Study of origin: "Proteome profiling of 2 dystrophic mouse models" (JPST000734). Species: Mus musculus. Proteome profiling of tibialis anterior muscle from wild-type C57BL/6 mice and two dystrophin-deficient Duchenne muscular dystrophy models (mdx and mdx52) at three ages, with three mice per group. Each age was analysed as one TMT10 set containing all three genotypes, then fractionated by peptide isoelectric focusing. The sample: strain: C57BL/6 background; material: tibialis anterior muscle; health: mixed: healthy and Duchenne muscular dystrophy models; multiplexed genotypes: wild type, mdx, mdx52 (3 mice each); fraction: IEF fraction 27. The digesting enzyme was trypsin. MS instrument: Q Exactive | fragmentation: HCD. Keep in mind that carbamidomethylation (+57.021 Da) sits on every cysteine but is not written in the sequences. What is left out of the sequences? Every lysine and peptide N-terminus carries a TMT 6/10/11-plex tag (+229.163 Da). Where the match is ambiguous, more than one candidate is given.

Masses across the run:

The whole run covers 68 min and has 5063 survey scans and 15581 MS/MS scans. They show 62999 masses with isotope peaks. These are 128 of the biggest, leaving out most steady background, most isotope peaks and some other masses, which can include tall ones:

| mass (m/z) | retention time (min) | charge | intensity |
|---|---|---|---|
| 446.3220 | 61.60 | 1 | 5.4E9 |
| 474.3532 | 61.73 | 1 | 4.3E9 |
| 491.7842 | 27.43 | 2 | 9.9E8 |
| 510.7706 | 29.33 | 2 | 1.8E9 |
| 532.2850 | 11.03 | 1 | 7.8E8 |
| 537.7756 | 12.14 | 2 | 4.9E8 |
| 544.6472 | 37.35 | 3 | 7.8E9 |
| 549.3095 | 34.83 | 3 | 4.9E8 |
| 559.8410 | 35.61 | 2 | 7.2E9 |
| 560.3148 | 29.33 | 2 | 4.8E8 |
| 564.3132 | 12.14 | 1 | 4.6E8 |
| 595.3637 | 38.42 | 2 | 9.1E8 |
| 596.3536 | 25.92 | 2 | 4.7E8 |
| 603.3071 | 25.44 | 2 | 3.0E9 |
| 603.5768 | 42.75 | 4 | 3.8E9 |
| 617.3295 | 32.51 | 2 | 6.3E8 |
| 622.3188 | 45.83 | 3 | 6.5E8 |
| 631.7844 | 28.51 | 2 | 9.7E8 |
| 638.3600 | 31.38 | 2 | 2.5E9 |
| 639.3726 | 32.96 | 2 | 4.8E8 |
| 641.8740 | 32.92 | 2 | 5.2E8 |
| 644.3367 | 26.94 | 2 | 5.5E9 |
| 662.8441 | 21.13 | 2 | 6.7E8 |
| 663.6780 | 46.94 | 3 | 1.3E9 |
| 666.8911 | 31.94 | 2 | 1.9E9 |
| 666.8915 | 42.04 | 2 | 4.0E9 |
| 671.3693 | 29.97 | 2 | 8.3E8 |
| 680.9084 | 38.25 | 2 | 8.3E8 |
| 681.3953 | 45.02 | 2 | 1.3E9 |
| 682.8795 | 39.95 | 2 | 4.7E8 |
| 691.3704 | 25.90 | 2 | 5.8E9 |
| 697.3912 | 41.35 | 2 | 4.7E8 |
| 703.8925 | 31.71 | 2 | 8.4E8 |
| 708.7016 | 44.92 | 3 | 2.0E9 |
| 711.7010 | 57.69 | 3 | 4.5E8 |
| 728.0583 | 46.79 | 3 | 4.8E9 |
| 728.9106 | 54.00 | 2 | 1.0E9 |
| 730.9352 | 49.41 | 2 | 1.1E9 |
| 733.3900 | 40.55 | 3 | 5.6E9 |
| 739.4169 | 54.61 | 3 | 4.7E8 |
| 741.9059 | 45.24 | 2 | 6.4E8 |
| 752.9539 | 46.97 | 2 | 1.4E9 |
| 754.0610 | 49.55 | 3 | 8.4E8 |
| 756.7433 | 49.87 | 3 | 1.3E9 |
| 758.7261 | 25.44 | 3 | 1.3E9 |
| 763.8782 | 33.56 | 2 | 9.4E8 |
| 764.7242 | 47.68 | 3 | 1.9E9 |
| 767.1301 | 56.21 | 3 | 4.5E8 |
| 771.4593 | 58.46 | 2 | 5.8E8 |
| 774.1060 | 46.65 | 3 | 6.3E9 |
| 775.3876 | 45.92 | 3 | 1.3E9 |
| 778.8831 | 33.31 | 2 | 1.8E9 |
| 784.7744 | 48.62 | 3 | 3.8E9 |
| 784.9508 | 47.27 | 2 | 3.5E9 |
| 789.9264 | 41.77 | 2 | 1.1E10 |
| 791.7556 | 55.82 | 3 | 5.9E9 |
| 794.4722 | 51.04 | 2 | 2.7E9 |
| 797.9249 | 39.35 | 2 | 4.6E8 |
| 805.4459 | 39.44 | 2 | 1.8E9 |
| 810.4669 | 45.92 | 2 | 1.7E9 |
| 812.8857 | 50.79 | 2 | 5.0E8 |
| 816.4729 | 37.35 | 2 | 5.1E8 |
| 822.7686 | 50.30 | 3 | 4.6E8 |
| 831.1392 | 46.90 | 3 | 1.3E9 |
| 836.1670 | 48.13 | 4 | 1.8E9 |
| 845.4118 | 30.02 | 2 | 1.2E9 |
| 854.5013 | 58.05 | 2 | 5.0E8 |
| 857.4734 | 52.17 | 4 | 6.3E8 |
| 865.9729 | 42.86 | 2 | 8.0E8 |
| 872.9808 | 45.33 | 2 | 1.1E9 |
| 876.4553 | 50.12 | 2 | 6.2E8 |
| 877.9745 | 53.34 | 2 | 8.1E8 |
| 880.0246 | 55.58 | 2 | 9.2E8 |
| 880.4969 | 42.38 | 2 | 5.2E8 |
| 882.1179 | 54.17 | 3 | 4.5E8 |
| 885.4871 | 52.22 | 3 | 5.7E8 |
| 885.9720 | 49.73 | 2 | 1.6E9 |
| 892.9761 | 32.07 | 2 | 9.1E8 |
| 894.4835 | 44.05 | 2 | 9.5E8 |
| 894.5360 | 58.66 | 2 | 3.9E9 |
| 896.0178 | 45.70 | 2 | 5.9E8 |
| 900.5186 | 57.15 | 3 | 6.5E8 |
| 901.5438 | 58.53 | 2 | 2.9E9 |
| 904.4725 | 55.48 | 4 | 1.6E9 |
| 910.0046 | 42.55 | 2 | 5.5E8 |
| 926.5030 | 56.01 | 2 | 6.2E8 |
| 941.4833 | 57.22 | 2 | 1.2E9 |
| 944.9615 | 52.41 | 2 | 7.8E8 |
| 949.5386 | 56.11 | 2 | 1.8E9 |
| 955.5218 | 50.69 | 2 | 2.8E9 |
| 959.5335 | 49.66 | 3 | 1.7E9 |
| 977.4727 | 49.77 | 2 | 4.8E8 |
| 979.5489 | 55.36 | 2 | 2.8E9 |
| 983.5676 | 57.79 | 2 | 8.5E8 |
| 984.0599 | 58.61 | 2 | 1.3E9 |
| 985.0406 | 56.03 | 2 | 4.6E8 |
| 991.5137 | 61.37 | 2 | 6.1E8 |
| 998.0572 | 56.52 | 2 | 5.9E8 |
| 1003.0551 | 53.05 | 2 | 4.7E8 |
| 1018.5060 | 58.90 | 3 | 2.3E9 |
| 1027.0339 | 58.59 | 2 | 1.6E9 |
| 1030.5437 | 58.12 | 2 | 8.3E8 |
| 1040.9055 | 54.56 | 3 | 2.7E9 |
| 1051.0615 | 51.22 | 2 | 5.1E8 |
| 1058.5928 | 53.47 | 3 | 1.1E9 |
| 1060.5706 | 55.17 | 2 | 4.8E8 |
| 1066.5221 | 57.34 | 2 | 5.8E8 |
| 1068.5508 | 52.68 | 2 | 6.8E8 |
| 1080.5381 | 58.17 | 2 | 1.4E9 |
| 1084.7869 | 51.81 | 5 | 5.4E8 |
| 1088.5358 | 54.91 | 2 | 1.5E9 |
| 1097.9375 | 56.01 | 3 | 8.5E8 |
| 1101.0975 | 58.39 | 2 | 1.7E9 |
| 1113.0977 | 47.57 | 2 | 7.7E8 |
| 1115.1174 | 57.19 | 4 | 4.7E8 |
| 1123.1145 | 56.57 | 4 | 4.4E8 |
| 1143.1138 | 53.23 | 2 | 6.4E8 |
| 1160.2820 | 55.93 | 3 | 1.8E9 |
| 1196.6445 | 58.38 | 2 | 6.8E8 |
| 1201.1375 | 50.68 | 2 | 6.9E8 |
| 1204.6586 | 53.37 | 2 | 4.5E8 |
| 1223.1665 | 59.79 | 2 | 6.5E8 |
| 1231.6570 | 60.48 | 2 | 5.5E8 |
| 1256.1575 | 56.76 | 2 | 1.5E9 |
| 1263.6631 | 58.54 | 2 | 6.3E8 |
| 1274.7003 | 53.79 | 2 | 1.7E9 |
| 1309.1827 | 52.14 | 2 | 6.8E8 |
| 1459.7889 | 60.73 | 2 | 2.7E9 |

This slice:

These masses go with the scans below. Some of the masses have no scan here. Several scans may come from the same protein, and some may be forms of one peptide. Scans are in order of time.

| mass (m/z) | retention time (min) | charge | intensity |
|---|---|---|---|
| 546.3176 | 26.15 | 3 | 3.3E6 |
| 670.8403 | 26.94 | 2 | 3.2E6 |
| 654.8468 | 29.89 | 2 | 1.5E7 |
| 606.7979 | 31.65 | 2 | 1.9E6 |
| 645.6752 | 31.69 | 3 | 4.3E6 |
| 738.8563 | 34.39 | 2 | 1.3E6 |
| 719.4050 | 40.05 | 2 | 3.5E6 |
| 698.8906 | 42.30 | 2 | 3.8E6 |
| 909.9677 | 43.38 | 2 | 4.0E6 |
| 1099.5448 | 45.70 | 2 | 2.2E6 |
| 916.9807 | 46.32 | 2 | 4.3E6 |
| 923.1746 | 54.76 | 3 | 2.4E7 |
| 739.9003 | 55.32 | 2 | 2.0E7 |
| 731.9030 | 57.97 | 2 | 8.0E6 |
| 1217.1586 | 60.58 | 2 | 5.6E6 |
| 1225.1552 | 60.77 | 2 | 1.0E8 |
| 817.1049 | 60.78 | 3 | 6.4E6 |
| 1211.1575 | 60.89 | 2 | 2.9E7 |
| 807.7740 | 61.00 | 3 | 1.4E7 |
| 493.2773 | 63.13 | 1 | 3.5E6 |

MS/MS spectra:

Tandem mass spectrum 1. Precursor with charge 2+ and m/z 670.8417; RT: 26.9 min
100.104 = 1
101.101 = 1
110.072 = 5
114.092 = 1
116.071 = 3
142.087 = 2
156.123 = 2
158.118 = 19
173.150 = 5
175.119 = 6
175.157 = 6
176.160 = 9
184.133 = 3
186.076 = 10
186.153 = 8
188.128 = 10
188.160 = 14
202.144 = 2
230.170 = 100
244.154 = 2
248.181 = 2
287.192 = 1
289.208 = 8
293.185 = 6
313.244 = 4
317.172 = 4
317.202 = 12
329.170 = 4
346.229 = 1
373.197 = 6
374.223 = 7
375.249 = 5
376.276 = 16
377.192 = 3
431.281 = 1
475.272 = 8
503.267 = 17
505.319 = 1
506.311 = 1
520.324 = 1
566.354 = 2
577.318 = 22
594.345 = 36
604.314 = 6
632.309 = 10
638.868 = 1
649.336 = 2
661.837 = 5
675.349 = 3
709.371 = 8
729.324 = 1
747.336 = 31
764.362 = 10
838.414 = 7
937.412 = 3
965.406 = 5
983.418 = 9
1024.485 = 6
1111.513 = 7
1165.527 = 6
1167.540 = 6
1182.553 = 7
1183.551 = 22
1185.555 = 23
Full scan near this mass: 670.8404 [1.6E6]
Best candidate: SGEEDW[+31.9898]K (90%)
Marked peaks:
intact tag	230.17
a1	289.21
b1	317.20
a2	346.23
b2	374.22
y1	376.28
a3	475.27
b3	503.27
y2-NH3	577.32
y2	594.35
a4	604.31
b4	632.31
precursor-H2O(2+)	661.84
y3	709.37
b5-H2O	729.32
b5	747.34
y4	838.41
a6	937.41
b6	965.41
y6	1024.49

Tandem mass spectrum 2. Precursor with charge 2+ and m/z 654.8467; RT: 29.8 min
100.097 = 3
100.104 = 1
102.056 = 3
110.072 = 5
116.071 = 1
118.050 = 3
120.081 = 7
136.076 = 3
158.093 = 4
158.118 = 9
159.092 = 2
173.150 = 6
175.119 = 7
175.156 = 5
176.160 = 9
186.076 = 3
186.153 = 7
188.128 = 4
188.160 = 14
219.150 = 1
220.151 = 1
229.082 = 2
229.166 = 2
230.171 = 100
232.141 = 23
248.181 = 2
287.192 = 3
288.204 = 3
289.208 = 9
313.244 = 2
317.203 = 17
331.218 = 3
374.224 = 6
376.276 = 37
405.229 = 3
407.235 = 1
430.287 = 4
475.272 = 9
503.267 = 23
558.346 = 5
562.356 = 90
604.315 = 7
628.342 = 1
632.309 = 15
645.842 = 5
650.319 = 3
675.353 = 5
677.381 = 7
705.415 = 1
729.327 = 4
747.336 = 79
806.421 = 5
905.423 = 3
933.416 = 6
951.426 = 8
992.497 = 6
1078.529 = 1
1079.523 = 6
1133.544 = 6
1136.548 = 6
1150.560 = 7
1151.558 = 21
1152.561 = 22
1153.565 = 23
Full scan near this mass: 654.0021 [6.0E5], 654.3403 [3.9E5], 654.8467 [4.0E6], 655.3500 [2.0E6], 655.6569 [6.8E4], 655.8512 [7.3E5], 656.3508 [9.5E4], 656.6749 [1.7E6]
Compared with scan 1, this peptide measures about 31.99 Da lighter. The peaks in common include that scan's b1, b2, b3, b4, b5 and y1. Shifted by that mass: scan 1's b6 to 933.42, y2 to 562.36, y3 to 677.38, y4 to 806.42, y6 to 992.50.
Best candidate: SGEEDWK (99%)
Marked peaks:
imm E	102.06
imm W	159.09
intact tag	230.17
a1	289.21
b1	317.20
b2	374.22
y1	376.28
a3	475.27
b3	503.27
y2	562.36
a4	604.32
b4	632.31
precursor-H2O(2+)	645.84
y3	677.38
b5-H2O	729.33
b5	747.34
y4	806.42
a6	905.42
b6	933.42
y6	992.50

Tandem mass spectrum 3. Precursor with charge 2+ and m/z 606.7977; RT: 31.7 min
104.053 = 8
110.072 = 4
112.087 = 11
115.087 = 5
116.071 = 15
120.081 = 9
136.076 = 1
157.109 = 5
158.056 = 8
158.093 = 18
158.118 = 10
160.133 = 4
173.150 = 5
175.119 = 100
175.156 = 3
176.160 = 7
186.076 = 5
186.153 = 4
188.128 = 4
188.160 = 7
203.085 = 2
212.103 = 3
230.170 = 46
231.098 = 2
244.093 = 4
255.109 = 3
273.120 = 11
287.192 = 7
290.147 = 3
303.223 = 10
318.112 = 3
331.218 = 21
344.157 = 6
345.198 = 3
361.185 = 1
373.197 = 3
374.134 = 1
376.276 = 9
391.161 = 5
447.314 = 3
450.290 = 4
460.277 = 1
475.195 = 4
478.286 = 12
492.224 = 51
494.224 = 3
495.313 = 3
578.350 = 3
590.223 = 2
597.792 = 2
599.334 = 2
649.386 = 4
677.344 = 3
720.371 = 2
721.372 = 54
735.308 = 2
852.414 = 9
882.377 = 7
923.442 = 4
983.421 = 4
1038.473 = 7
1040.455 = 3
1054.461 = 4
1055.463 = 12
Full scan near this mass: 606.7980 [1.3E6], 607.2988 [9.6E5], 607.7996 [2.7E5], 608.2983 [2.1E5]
Best candidate: TFQDMADR (99%)
Marked peaks:
imm M	104.05
imm R-NH3	112.09
imm F	120.08
y1-H2O	157.11
y1-NH3	158.09
y1	175.12
MA internal	203.09
intact tag	230.17
QD internal	244.09
y2-NH3	273.12
y2	290.15
a1	303.22
DMA internal	318.11
b1	331.22
y3-NH3	344.16
y3	361.19
FQD internal	391.16
a2	450.29
b2-H2O	460.28
y4-NH3	475.20
b2	478.29
y4	492.22
a3	578.35
y5-NH3	590.22
precursor-H2O(2+)	597.79
b4	721.37
y6	735.31
b5	852.41
y7	882.38
b6	923.44
b7	1038.47

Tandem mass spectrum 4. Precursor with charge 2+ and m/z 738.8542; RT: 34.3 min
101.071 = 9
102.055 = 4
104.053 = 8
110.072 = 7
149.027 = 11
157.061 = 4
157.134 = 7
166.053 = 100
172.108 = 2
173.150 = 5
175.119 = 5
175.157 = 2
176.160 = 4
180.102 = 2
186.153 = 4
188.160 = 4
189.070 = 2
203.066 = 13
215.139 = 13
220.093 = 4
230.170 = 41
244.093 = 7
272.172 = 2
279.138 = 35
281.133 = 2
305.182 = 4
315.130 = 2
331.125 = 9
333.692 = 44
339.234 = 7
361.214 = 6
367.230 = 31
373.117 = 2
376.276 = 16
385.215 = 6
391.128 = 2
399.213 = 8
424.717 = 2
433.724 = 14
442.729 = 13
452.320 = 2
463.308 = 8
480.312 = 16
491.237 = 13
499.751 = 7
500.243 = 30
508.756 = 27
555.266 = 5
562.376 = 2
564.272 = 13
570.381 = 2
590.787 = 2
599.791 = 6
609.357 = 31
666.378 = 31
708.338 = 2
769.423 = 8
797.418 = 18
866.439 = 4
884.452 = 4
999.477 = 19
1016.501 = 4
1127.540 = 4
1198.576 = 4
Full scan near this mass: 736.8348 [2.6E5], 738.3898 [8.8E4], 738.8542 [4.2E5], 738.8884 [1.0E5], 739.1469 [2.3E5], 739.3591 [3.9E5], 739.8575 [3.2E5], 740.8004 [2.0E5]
Best candidate: HLEGMSDQAIM[+15.9949] (99%)
Marked peaks:
imm Q	101.07
imm E	102.06
imm M	104.05
imm H	110.07
y1	166.05
GM internal	189.07
SD internal	203.07
y2-CH4SO	215.14
intact tag	230.17
DQ internal	244.09
y2	279.14
DQA internal	315.13
SDQ internal	331.13
a1	339.23
b1	367.23
GMSD internal	391.13
b5(2+)	399.21
b6-H2O(2+)	433.72
b6(2+)	442.73
a2	452.32
b2	480.31
b7-H2O(2+)	491.24
b7(2+)	500.24
b8-H2O(2+)	555.27
b8(2+)	564.27
b9-H2O(2+)	590.79
b9(2+)	599.79
b3	609.36
b4	666.38
a5	769.42
b5	797.42
b6-H2O	866.44
b6	884.45
b7	999.48
b8	1127.54
b9	1198.58

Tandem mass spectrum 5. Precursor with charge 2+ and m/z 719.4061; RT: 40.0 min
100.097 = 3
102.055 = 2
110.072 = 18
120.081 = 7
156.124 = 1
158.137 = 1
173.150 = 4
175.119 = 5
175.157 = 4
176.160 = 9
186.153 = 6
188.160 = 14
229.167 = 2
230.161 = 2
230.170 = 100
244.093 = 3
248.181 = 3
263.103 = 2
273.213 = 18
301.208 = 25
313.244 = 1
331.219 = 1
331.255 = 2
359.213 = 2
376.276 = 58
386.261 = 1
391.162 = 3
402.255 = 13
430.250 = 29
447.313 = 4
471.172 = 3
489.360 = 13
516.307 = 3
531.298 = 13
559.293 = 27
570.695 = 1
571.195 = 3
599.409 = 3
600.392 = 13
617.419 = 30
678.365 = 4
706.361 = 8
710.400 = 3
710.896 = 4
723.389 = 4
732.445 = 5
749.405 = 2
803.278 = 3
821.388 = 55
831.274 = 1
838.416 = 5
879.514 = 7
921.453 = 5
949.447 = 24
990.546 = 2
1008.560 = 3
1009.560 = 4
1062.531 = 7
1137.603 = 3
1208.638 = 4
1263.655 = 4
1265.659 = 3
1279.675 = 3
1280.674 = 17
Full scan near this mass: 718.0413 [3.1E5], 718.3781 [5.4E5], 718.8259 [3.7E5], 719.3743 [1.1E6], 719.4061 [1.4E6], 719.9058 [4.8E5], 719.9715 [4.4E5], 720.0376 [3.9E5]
Best candidate: AEEFDQIK (99%)
Marked peaks:
imm E	102.06
imm F	120.08
intact tag	230.17
DQ internal	244.09
FD internal	263.10
a1	273.21
b1	301.21
y1	376.28
FDQ internal	391.16
a2	402.26
b2	430.25
y2	489.36
a3	531.30
b3	559.29
y3-H2O	599.41
y3-NH3	600.39
y3	617.42
a4	678.37
b4	706.36
precursor-H2O(2+)	710.40
precursor-NH3(2+)	710.90
y4	732.45
b5	821.39
y5	879.51
a6	921.45
b6	949.45
y6-H2O	990.55
y6	1008.56
y6+i	1009.56
b7	1062.53
y7	1137.60

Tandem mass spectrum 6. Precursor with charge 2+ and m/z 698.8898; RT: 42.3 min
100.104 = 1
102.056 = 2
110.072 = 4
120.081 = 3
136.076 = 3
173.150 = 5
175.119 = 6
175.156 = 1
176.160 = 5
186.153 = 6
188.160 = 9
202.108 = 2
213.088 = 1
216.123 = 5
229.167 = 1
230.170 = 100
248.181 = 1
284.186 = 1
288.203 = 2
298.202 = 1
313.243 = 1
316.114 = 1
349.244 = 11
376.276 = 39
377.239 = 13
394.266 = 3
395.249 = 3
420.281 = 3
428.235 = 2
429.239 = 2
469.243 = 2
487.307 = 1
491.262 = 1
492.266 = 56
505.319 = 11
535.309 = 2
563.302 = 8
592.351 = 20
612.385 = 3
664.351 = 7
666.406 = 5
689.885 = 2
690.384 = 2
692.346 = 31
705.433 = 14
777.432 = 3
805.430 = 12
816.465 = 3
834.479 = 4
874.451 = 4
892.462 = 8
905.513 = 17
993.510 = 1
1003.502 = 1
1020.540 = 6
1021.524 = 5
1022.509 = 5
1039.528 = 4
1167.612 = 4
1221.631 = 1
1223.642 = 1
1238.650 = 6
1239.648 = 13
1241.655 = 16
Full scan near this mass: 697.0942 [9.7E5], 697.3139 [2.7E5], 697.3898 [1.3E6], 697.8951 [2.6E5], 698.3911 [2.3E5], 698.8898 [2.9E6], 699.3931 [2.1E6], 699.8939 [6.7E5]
Best candidate: FDAELSEK (99%)
Marked peaks:
imm E	102.06
imm F	120.08
intact tag	230.17
DAE internal	316.11
a1	349.24
y1	376.28
b1	377.24
y2-H2O	487.31
b2	492.27
y2	505.32
a3	535.31
b3	563.30
y3	592.35
a4	664.35
precursor-H2O(2+)	689.89
precursor-NH3(2+)	690.38
b4	692.35
y4	705.43
a5	777.43
b5	805.43
y5-H2O	816.47
y5	834.48
b6-H2O	874.45
b6	892.46
y6	905.51
b7-H2O	1003.50
y7	1020.54

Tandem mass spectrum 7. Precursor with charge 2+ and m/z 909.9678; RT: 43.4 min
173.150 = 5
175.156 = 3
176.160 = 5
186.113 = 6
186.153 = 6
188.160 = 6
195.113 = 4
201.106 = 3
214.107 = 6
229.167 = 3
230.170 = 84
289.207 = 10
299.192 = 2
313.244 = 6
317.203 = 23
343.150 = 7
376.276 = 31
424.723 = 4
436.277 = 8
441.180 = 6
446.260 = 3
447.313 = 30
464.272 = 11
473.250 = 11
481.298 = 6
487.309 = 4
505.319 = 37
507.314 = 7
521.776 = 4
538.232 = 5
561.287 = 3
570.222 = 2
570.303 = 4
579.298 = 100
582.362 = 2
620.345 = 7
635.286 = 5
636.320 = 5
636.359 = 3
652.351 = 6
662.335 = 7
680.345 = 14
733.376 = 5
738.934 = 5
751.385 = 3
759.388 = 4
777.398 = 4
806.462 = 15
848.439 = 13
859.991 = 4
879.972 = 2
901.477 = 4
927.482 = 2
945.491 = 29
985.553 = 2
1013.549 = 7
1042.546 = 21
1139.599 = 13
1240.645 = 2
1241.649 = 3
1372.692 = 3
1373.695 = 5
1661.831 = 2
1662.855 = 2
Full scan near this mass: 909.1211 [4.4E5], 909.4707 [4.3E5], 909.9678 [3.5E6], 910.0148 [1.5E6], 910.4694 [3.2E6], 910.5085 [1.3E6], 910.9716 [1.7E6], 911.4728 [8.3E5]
Best candidate: SFDTPPPPMDEK (90%)
Marked peaks:
PP internal	195.11
intact tag	230.17
a1	289.21
b1	317.20
y1	376.28
a2	436.28
PPMD internal	441.18
b2-H2O	446.26
b2	464.27
y6(2+)	473.25
y2-H2O	487.31
y2	505.32
y7(2+)	521.78
PPPMD internal	538.23
b3-H2O	561.29
PPMDE internal	570.22
y8(2+)	570.30
b3	579.30
y3	620.35
PPPPMD internal	635.29
a4	652.35
b4-H2O	662.34
b4	680.35
y4-H2O	733.38
y4	751.39
b5-H2O	759.39
b5	777.40
y5	848.44
y6-H2O	927.48
y6	945.49
y7	1042.55
y8	1139.60
y9	1240.65

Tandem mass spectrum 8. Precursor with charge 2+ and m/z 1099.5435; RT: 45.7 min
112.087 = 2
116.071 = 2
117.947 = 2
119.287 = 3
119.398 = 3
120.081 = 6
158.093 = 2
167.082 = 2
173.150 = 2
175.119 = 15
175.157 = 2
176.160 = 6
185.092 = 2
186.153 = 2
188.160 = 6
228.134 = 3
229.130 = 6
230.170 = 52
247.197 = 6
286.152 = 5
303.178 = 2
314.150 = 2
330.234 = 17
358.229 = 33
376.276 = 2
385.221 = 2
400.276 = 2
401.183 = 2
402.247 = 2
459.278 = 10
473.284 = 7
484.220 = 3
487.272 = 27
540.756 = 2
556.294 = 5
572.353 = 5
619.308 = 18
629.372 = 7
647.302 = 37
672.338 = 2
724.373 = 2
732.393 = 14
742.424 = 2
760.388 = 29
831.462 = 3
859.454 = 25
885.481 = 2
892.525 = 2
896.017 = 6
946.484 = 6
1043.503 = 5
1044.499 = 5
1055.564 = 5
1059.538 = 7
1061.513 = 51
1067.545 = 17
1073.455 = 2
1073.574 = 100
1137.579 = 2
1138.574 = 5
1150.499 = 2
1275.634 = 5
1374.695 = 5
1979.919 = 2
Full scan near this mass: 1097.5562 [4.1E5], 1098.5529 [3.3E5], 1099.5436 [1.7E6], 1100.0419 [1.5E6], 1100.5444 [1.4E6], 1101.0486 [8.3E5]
Best candidate: QECIVSDPSFSM[+15.9949]VAVQR (99%)
Marked peaks:
imm R-NH3	112.09
imm F	120.08
y1-NH3	158.09
PS-H2O internal	167.08
y1	175.12
PS internal	185.09
VQ internal	228.13
intact tag	230.17
y2-NH3	286.15
y2	303.18
a1	330.23
b1	358.23
y3-NH3	385.22
y3	402.25
a2	459.28
y4	473.28
b2	487.27
y5	572.35
a3	619.31
b3	647.30
a4	732.39
y7-CH4SO	742.42
b4	760.39
a5	831.46
b5	859.45
b6	946.48
b7-H2O	1043.50
b7-H2O+i	1044.50
b7	1061.51
precursor-CH4SO(2+)	1067.55
y10-CH4SO	1073.57
y10	1137.58
y12-CH4SO	1275.63
y13-CH4SO	1374.70

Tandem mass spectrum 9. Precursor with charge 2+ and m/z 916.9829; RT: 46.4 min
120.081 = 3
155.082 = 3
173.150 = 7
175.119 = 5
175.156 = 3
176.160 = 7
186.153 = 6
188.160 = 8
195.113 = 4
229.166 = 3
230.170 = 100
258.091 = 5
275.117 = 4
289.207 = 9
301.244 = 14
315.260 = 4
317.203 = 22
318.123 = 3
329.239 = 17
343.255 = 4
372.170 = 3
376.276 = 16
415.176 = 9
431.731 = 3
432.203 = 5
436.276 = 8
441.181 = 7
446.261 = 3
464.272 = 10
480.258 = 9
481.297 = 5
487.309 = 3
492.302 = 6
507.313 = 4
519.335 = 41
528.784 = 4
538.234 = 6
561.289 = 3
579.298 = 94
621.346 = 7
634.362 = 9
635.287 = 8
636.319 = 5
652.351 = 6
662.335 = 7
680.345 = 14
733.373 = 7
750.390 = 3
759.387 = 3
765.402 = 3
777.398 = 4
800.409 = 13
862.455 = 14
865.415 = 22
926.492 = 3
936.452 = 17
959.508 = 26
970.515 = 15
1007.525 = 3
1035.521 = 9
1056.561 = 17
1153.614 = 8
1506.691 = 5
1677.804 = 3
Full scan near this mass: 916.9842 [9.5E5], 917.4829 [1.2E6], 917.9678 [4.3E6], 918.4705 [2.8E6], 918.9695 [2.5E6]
Relative to scan 7, this peptide measures about 14.03 Da heavier. Recurring here: that scan's b1, b2, b3, b4, b5 and y1. Shifted by that mass, divided by the ion's charge: that scan's y3 to 634.36, y4 to 765.40, y5 to 862.46, y6 to 959.51, y6(2+) to 480.26.
Best candidate: SFDTPPPPMDE[+14.0157]K (90%)
Marked peaks:
imm F	120.08
PP internal	195.11
intact tag	230.17
a1	289.21
b1	317.20
y1	376.28
a2	436.28
PPMD internal	441.18
b2-H2O	446.26
b2	464.27
y6(2+)	480.26
y2	519.34
y7(2+)	528.78
PPPMD internal	538.23
b3-H2O	561.29
b3	579.30
y3	634.36
PPPPMD internal	635.29
a4	652.35
b4-H2O	662.34
b4	680.35
b5-H2O	759.39
y4	765.40
b5	777.40
y5	862.46
y6	959.51
y7	1056.56
y8	1153.61

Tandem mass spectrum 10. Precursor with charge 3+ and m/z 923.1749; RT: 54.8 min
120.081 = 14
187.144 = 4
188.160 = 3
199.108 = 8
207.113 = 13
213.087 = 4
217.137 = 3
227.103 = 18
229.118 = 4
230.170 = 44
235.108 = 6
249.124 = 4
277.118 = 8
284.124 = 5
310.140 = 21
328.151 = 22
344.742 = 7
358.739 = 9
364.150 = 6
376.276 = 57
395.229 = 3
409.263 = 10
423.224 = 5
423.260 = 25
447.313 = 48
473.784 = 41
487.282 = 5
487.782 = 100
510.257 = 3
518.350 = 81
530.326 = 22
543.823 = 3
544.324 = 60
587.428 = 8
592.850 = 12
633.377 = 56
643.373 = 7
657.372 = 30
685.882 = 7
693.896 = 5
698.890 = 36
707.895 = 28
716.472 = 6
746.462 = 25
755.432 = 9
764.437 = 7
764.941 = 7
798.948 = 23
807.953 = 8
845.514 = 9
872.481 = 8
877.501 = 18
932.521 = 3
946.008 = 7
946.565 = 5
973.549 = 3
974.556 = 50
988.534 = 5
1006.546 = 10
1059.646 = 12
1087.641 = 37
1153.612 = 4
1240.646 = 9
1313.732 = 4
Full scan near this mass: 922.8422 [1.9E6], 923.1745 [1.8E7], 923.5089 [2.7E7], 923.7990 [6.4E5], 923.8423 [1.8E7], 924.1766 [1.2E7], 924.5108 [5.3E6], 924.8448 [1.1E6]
Best candidate: KEEEIPETISFEMLDAAK (99%)
Marked peaks:
imm F	120.08
PE-CO internal	199.11
SF-CO internal	207.11
PE internal	227.10
LD internal	229.12
intact tag	230.17
SF internal	235.11
FE-CO internal	249.12
FE internal	277.12
PET-H2O internal	310.14
PET internal	328.15
b2(2+)	358.74
SFE internal	364.15
y1	376.28
b3(2+)	423.26
y2	447.31
b4(2+)	487.78
y3	518.35
b5(2+)	544.32
b1	587.43
b6(2+)	592.85
y4	633.38
b7(2+)	657.37
b8-H2O(2+)	698.89
b8(2+)	707.90
b2	716.47
y5	746.46
b9-H2O(2+)	755.43
b9(2+)	764.44
b9(2+)+i	764.94
b10-H2O(2+)	798.95
b10(2+)	807.95
b3	845.51
b11-H2O(2+)	872.48
y6	877.50
b12(2+)	946.01
a4	946.57
b4	974.56
y7-H2O	988.53
y7	1006.55
a5	1059.65
b5	1087.64
y8	1153.61
y9	1240.65
b7	1313.73

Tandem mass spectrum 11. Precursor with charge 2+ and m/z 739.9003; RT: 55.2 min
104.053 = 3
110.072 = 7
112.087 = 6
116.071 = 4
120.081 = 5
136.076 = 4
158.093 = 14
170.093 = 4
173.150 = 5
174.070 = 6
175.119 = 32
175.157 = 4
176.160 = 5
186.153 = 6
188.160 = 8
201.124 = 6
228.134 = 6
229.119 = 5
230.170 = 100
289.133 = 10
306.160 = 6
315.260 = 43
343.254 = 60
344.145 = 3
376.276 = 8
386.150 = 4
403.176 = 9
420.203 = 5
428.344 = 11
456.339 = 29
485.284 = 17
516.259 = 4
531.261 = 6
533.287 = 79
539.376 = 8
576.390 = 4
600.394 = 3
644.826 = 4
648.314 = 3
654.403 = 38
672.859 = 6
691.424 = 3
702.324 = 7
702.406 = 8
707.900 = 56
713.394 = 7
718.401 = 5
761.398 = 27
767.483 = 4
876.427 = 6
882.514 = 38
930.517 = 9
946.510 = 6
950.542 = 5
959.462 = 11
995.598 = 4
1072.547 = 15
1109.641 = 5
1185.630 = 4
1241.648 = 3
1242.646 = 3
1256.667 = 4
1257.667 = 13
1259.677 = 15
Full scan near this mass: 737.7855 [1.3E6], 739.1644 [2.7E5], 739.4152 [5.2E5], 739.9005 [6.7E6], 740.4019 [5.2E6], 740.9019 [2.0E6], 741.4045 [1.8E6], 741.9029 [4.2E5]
Best candidate: LLM[+15.9949]DLDINMR (99%)
Marked peaks:
imm M	104.05
imm R-NH3	112.09
y1-NH3	158.09
y1	175.12
DL-CO internal	201.12
IN internal	228.13
DL internal	229.12
intact tag	230.17
y2-NH3	289.13
y2	306.16
a1	315.26
b1	343.25
DLD internal	344.15
y3-NH3	403.18
y3	420.20
a2	428.34
b2	456.34
y4-NH3	516.26
y4	533.29
b3-CH4SO	539.38
y5	648.31
b4-CH4SO	654.40
precursor-CH4SO(2+)	707.90
b4	718.40
y6	761.40
b5-CH4SO	767.48
y7	876.43
b6-CH4SO	882.51
b6	946.51
y8-CH4SO	959.46
b7-CH4SO	995.60
y9-CH4SO	1072.55
b8-CH4SO	1109.64

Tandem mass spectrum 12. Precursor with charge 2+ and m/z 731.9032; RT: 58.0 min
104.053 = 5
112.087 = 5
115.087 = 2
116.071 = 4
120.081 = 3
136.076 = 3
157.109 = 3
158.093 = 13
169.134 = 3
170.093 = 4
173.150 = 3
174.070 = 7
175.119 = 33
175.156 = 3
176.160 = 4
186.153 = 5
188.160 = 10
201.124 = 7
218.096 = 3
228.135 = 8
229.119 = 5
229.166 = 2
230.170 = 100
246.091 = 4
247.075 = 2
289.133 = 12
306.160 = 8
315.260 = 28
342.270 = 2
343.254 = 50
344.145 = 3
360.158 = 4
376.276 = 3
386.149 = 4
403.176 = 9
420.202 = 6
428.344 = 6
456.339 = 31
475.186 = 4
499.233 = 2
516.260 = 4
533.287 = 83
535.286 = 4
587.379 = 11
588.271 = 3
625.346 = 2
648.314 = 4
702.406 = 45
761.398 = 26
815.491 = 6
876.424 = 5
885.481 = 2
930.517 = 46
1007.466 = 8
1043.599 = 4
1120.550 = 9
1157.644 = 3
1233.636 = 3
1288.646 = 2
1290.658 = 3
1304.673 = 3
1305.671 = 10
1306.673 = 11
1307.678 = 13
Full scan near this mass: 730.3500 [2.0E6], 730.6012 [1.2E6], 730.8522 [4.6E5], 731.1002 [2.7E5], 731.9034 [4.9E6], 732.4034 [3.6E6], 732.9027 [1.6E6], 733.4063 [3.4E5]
Compared with scan 11, the neutral mass is about 15.99 Da lighter. Recurring here: that scan's b2, y1, y2, y3, y4, y5, y6 and y7. Moved by the same mass: scan 11's b4 to 702.41, b6 to 930.52.
Best candidate: LLMDLDINMR (99%)
Marked peaks:
imm M	104.05
imm R-NH3	112.09
y1-H2O	157.11
y1-NH3	158.09
y1	175.12
DL-CO internal	201.12
NM-CO internal	218.10
IN internal	228.14
DL internal	229.12
intact tag	230.17
NM internal	246.09
MD internal	247.08
y2-NH3	289.13
y2	306.16
a1	315.26
b1	343.25
DLD internal	344.15
LMD internal	360.16
y3-NH3	403.18
y3	420.20
a2	428.34
b2	456.34
MDLD internal	475.19
y4-NH3	516.26
y4	533.29
b3	587.38
y5	648.31
b4	702.41
y6	761.40
b5	815.49
y7	876.42
b6	930.52
y8	1007.47
b7	1043.60
y9	1120.55
b8	1157.64

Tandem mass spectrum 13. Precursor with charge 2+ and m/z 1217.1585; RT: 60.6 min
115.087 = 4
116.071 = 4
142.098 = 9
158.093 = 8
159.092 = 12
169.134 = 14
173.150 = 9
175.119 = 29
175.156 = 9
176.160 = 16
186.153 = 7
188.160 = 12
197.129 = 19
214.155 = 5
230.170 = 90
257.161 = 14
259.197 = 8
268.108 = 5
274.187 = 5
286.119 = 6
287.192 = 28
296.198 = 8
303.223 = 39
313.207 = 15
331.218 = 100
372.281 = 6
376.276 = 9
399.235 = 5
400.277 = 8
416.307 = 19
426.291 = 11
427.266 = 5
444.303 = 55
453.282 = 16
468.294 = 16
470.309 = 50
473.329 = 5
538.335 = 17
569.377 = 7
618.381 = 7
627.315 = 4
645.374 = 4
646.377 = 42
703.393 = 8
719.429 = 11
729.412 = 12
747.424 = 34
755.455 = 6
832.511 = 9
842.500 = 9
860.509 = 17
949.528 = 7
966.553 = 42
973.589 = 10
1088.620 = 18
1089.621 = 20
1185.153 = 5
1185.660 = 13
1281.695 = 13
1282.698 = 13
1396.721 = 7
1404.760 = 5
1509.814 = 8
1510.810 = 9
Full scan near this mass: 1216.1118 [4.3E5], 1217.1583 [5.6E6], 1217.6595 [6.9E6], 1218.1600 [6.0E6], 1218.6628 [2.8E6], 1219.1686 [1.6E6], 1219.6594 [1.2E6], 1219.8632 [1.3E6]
Best candidate: TLW[+15.9949]TILDVTDQM[+15.9949]WVPVVR (90%)
Marked peaks:
y1-NH3	158.09
imm W	159.09
VP-CO internal	169.13
y1	175.12
VP internal	197.13
intact tag	230.17
y2-NH3	257.16
y2	274.19
VPV internal	296.20
a1	303.22
b1	331.22
a2	416.31
b2-H2O	426.29
b2	444.30
y4-NH3	453.28
y4	470.31
y5	569.38
a3	618.38
b3	646.38
a4	719.43
b4-H2O	729.41
b4	747.42
y6	755.46
a5	832.51
b5-H2O	842.50
b5	860.51
y8-CH4SO	966.55
b6	973.59
b7	1088.62
b7+i	1089.62
precursor-CH4SO(2+)	1185.15
precursor-CH4SO(2+)+i	1185.66
y11-CH4SO	1281.70
y11-CH4SO+i	1282.70
y12-CH4SO	1396.72
y13-CH4SO	1509.81
y13-CH4SO+i	1510.81

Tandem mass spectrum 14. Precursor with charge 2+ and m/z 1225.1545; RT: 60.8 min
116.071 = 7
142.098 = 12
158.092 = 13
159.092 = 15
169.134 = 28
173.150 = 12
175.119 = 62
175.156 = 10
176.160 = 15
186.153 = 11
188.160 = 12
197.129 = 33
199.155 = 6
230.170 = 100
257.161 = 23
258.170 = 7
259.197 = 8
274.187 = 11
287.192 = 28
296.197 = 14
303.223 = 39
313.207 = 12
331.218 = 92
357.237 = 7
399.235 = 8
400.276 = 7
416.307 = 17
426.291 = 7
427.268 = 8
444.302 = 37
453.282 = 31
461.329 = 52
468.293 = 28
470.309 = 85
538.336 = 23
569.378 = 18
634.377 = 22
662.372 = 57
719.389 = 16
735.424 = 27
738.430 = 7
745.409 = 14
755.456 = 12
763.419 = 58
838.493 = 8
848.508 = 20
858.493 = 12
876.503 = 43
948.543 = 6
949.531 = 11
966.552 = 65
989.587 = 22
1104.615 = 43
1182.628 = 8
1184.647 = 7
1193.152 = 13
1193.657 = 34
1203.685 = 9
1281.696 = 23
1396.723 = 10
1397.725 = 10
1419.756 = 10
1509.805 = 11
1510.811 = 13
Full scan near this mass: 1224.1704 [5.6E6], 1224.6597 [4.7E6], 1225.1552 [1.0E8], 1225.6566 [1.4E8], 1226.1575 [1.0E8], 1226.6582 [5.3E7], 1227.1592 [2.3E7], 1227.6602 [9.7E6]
Relative to scan 13, the neutral mass is about 15.99 Da heavier. Recurring here: scan 13's b1, b2, y1, y2, y4, y5 and y6. Shifted by that mass: scan 13's b3 to 662.37, b4 to 763.42, b5 to 876.50, b6 to 989.59, b7 to 1104.62.
Best candidate: TLW[+31.9898]TILDVTDQM[+15.9949]WVPVVR (90%)
Marked peaks:
y1-NH3	158.09
imm W	159.09
VP-CO internal	169.13
y1	175.12
VP internal	197.13
intact tag	230.17
y2-NH3	257.16
y2	274.19
VPV internal	296.20
a1	303.22
b1	331.22
a2	416.31
b2-H2O	426.29
b2	444.30
y4-NH3	453.28
y4	470.31
y5	569.38
a3	634.38
b3	662.37
a4	735.42
y6-NH3	738.43
b4-H2O	745.41
y6	755.46
b4	763.42
y7-CH4SO	838.49
a5	848.51
b5-H2O	858.49
b5	876.50
y8-CH4SO	966.55
b6	989.59
b7	1104.62
y10-CH4SO	1182.63
precursor-CH4SO(2+)	1193.15
precursor-CH4SO(2+)+i	1193.66
b8	1203.69
y11-CH4SO	1281.70
y12-CH4SO	1396.72
y12-CH4SO+i	1397.73
b10	1419.76
y13-CH4SO	1509.81
y13-CH4SO+i	1510.81

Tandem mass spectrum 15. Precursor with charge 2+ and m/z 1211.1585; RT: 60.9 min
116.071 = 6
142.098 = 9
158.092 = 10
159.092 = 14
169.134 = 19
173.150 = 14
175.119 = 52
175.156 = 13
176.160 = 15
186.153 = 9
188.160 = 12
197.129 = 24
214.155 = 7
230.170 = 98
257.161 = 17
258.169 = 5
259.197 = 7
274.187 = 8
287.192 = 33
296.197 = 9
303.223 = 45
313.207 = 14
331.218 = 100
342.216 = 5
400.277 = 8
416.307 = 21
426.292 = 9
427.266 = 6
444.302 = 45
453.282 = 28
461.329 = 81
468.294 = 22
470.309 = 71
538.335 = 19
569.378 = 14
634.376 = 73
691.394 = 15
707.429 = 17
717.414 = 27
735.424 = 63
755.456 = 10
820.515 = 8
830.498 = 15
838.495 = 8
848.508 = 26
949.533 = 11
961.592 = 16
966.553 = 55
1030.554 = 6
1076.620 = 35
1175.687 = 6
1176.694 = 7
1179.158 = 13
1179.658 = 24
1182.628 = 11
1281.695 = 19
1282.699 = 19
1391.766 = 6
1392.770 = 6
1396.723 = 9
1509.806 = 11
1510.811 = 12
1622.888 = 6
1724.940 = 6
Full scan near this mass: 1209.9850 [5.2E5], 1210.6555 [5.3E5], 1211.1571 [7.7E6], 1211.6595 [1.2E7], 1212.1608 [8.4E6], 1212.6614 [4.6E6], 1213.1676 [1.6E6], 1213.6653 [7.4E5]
Compared with scan 13, this peptide measures about 12.00 Da lighter. Shared peaks include that scan's b1, b2, y1, y2, y4, y5 and y6. Shifted by that mass: scan 13's b3 to 634.38, b4 to 735.42, b5 to 848.51, b6 to 961.59, b7 to 1076.62.
Best candidate: TLW[+3.9949]TILDVTDQM[+15.9949]WVPVVR (90%)
Marked peaks:
y1-NH3	158.09
imm W	159.09
VP-CO internal	169.13
y1	175.12
VP internal	197.13
intact tag	230.17
y2-NH3	257.16
y2	274.19
VPV internal	296.20
a1	303.22
b1	331.22
a2	416.31
b2-H2O	426.29
b2	444.30
y4-NH3	453.28
y4	470.31
y5	569.38
b3	634.38
a4	707.43
b4-H2O	717.41
b4	735.42
y6	755.46
a5	820.52
b5-H2O	830.50
y7-CH4SO	838.50
b5	848.51
b6	961.59
y8-CH4SO	966.55
y8	1030.55
b7	1076.62
b8	1175.69
b8+i	1176.69
precursor-CH4SO(2+)	1179.16
precursor-CH4SO(2+)+i	1179.66
y10-CH4SO	1182.63
y11-CH4SO	1281.70
y11-CH4SO+i	1282.70
b10	1391.77
b10+i	1392.77
y12-CH4SO	1396.72
y13-CH4SO	1509.81
y13-CH4SO+i	1510.81
y14-CH4SO	1622.89

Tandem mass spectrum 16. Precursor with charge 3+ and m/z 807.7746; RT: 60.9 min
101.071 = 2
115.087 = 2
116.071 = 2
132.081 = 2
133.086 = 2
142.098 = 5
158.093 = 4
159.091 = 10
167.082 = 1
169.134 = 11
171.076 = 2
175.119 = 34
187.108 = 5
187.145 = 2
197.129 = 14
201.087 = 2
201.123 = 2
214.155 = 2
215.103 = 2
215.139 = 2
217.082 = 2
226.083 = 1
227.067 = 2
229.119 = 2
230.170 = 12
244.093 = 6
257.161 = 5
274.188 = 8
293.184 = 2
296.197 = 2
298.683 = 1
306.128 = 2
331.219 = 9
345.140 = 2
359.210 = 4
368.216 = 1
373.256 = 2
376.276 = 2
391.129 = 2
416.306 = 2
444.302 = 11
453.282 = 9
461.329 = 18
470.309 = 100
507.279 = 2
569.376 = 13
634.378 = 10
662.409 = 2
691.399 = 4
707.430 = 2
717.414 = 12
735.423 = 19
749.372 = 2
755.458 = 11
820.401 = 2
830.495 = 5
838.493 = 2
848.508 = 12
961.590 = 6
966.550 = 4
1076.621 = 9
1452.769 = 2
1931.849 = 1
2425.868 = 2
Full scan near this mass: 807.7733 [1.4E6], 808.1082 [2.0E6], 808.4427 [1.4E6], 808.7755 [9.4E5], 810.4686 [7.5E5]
The same neutral mass as scan 15, at another charge and at about the same time. Shared peaks include that scan's b5, b6, b7, y1, y2, y4, y5 and y6.
Best candidate: TLW[+3.9949]TILDVTDQM[+15.9949]WVPVVR (90%)
Marked peaks:
imm Q	101.07
y1-NH3	158.09
imm W	159.09
VP-CO internal	169.13
y1	175.12
DV-CO internal	187.11
TI-CO internal	187.15
VP internal	197.13
VT internal	201.12
DV internal	215.10
TI internal	215.14
TD internal	217.08
LD internal	229.12
intact tag	230.17
DQ internal	244.09
y2-NH3	257.16
y2	274.19
VPV internal	296.20
b1	331.22
TDQ internal	345.14
y3	373.26
DQM[+15.9949] internal	391.13
a2	416.31
b2	444.30
y4-NH3	453.28
y4	470.31
y5	569.38
b3	634.38
a4	707.43
b4-H2O	717.41
b4	735.42
y6	755.46
b5-H2O	830.50
y7-CH4SO	838.49
b5	848.51
b6	961.59
y8-CH4SO	966.55
b7	1076.62

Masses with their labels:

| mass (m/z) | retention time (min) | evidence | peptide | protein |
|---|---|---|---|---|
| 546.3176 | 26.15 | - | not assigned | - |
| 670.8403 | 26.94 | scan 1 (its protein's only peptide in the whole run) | SGEEDW[+31.9898]K | Svil (rests on one peptide) |
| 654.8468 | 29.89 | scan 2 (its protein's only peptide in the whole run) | SGEEDWK | Svil (rests on one peptide) |
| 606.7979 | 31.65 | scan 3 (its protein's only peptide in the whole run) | TFQDMADR | Exoc4 (rests on one peptide) |
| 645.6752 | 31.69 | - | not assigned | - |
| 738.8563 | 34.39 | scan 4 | HLEGMSDQAIM[+15.9949] | Pgam2 |
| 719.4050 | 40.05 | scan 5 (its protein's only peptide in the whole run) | AEEFDQIK | Ascc3 (rests on one peptide) |
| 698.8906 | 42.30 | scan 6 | FDAELSEK | Pgam2 |
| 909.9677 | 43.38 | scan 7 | SFDTPPPPMDEK | Pgam2 |
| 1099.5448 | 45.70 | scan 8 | QECIVSDPSFSM[+15.9949]VAVQR | Cmya5 |
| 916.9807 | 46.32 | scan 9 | SFDTPPPPMDE[+14.0157]K | Pgam2 |
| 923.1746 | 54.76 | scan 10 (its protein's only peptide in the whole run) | KEEEIPETISFEMLDAAK | Fam162a (rests on one peptide) |
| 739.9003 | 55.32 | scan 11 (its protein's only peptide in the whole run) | LLM[+15.9949]DLDINMR | Map2k3 (rests on one peptide) |
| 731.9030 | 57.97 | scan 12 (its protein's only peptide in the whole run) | LLMDLDINMR | Map2k3 (rests on one peptide) |
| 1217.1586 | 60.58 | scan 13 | TLW[+15.9949]TILDVTDQM[+15.9949]WVPVVR | Pgam2 |
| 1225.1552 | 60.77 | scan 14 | TLW[+31.9898]TILDVTDQM[+15.9949]WVPVVR | Pgam2 |
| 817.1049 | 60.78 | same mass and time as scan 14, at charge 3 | TLW[+31.9898]TILDVTDQM[+15.9949]WVPVVR | Pgam2 |
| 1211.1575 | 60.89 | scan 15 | TLW[+3.9949]TILDVTDQM[+15.9949]WVPVVR | Pgam2 |
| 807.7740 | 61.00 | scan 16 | TLW[+3.9949]TILDVTDQM[+15.9949]WVPVVR | Pgam2 |
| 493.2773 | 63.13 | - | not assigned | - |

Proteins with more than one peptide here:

- Scans 4, 6, 7, 9, 13, 14, 15 and 16: 4 peptides of Phosphoglycerate mutase 2 (Pgam2, O70250). These scans cover residues 26-33, 66-83, 118-129 and 196-206 of its 253 residues.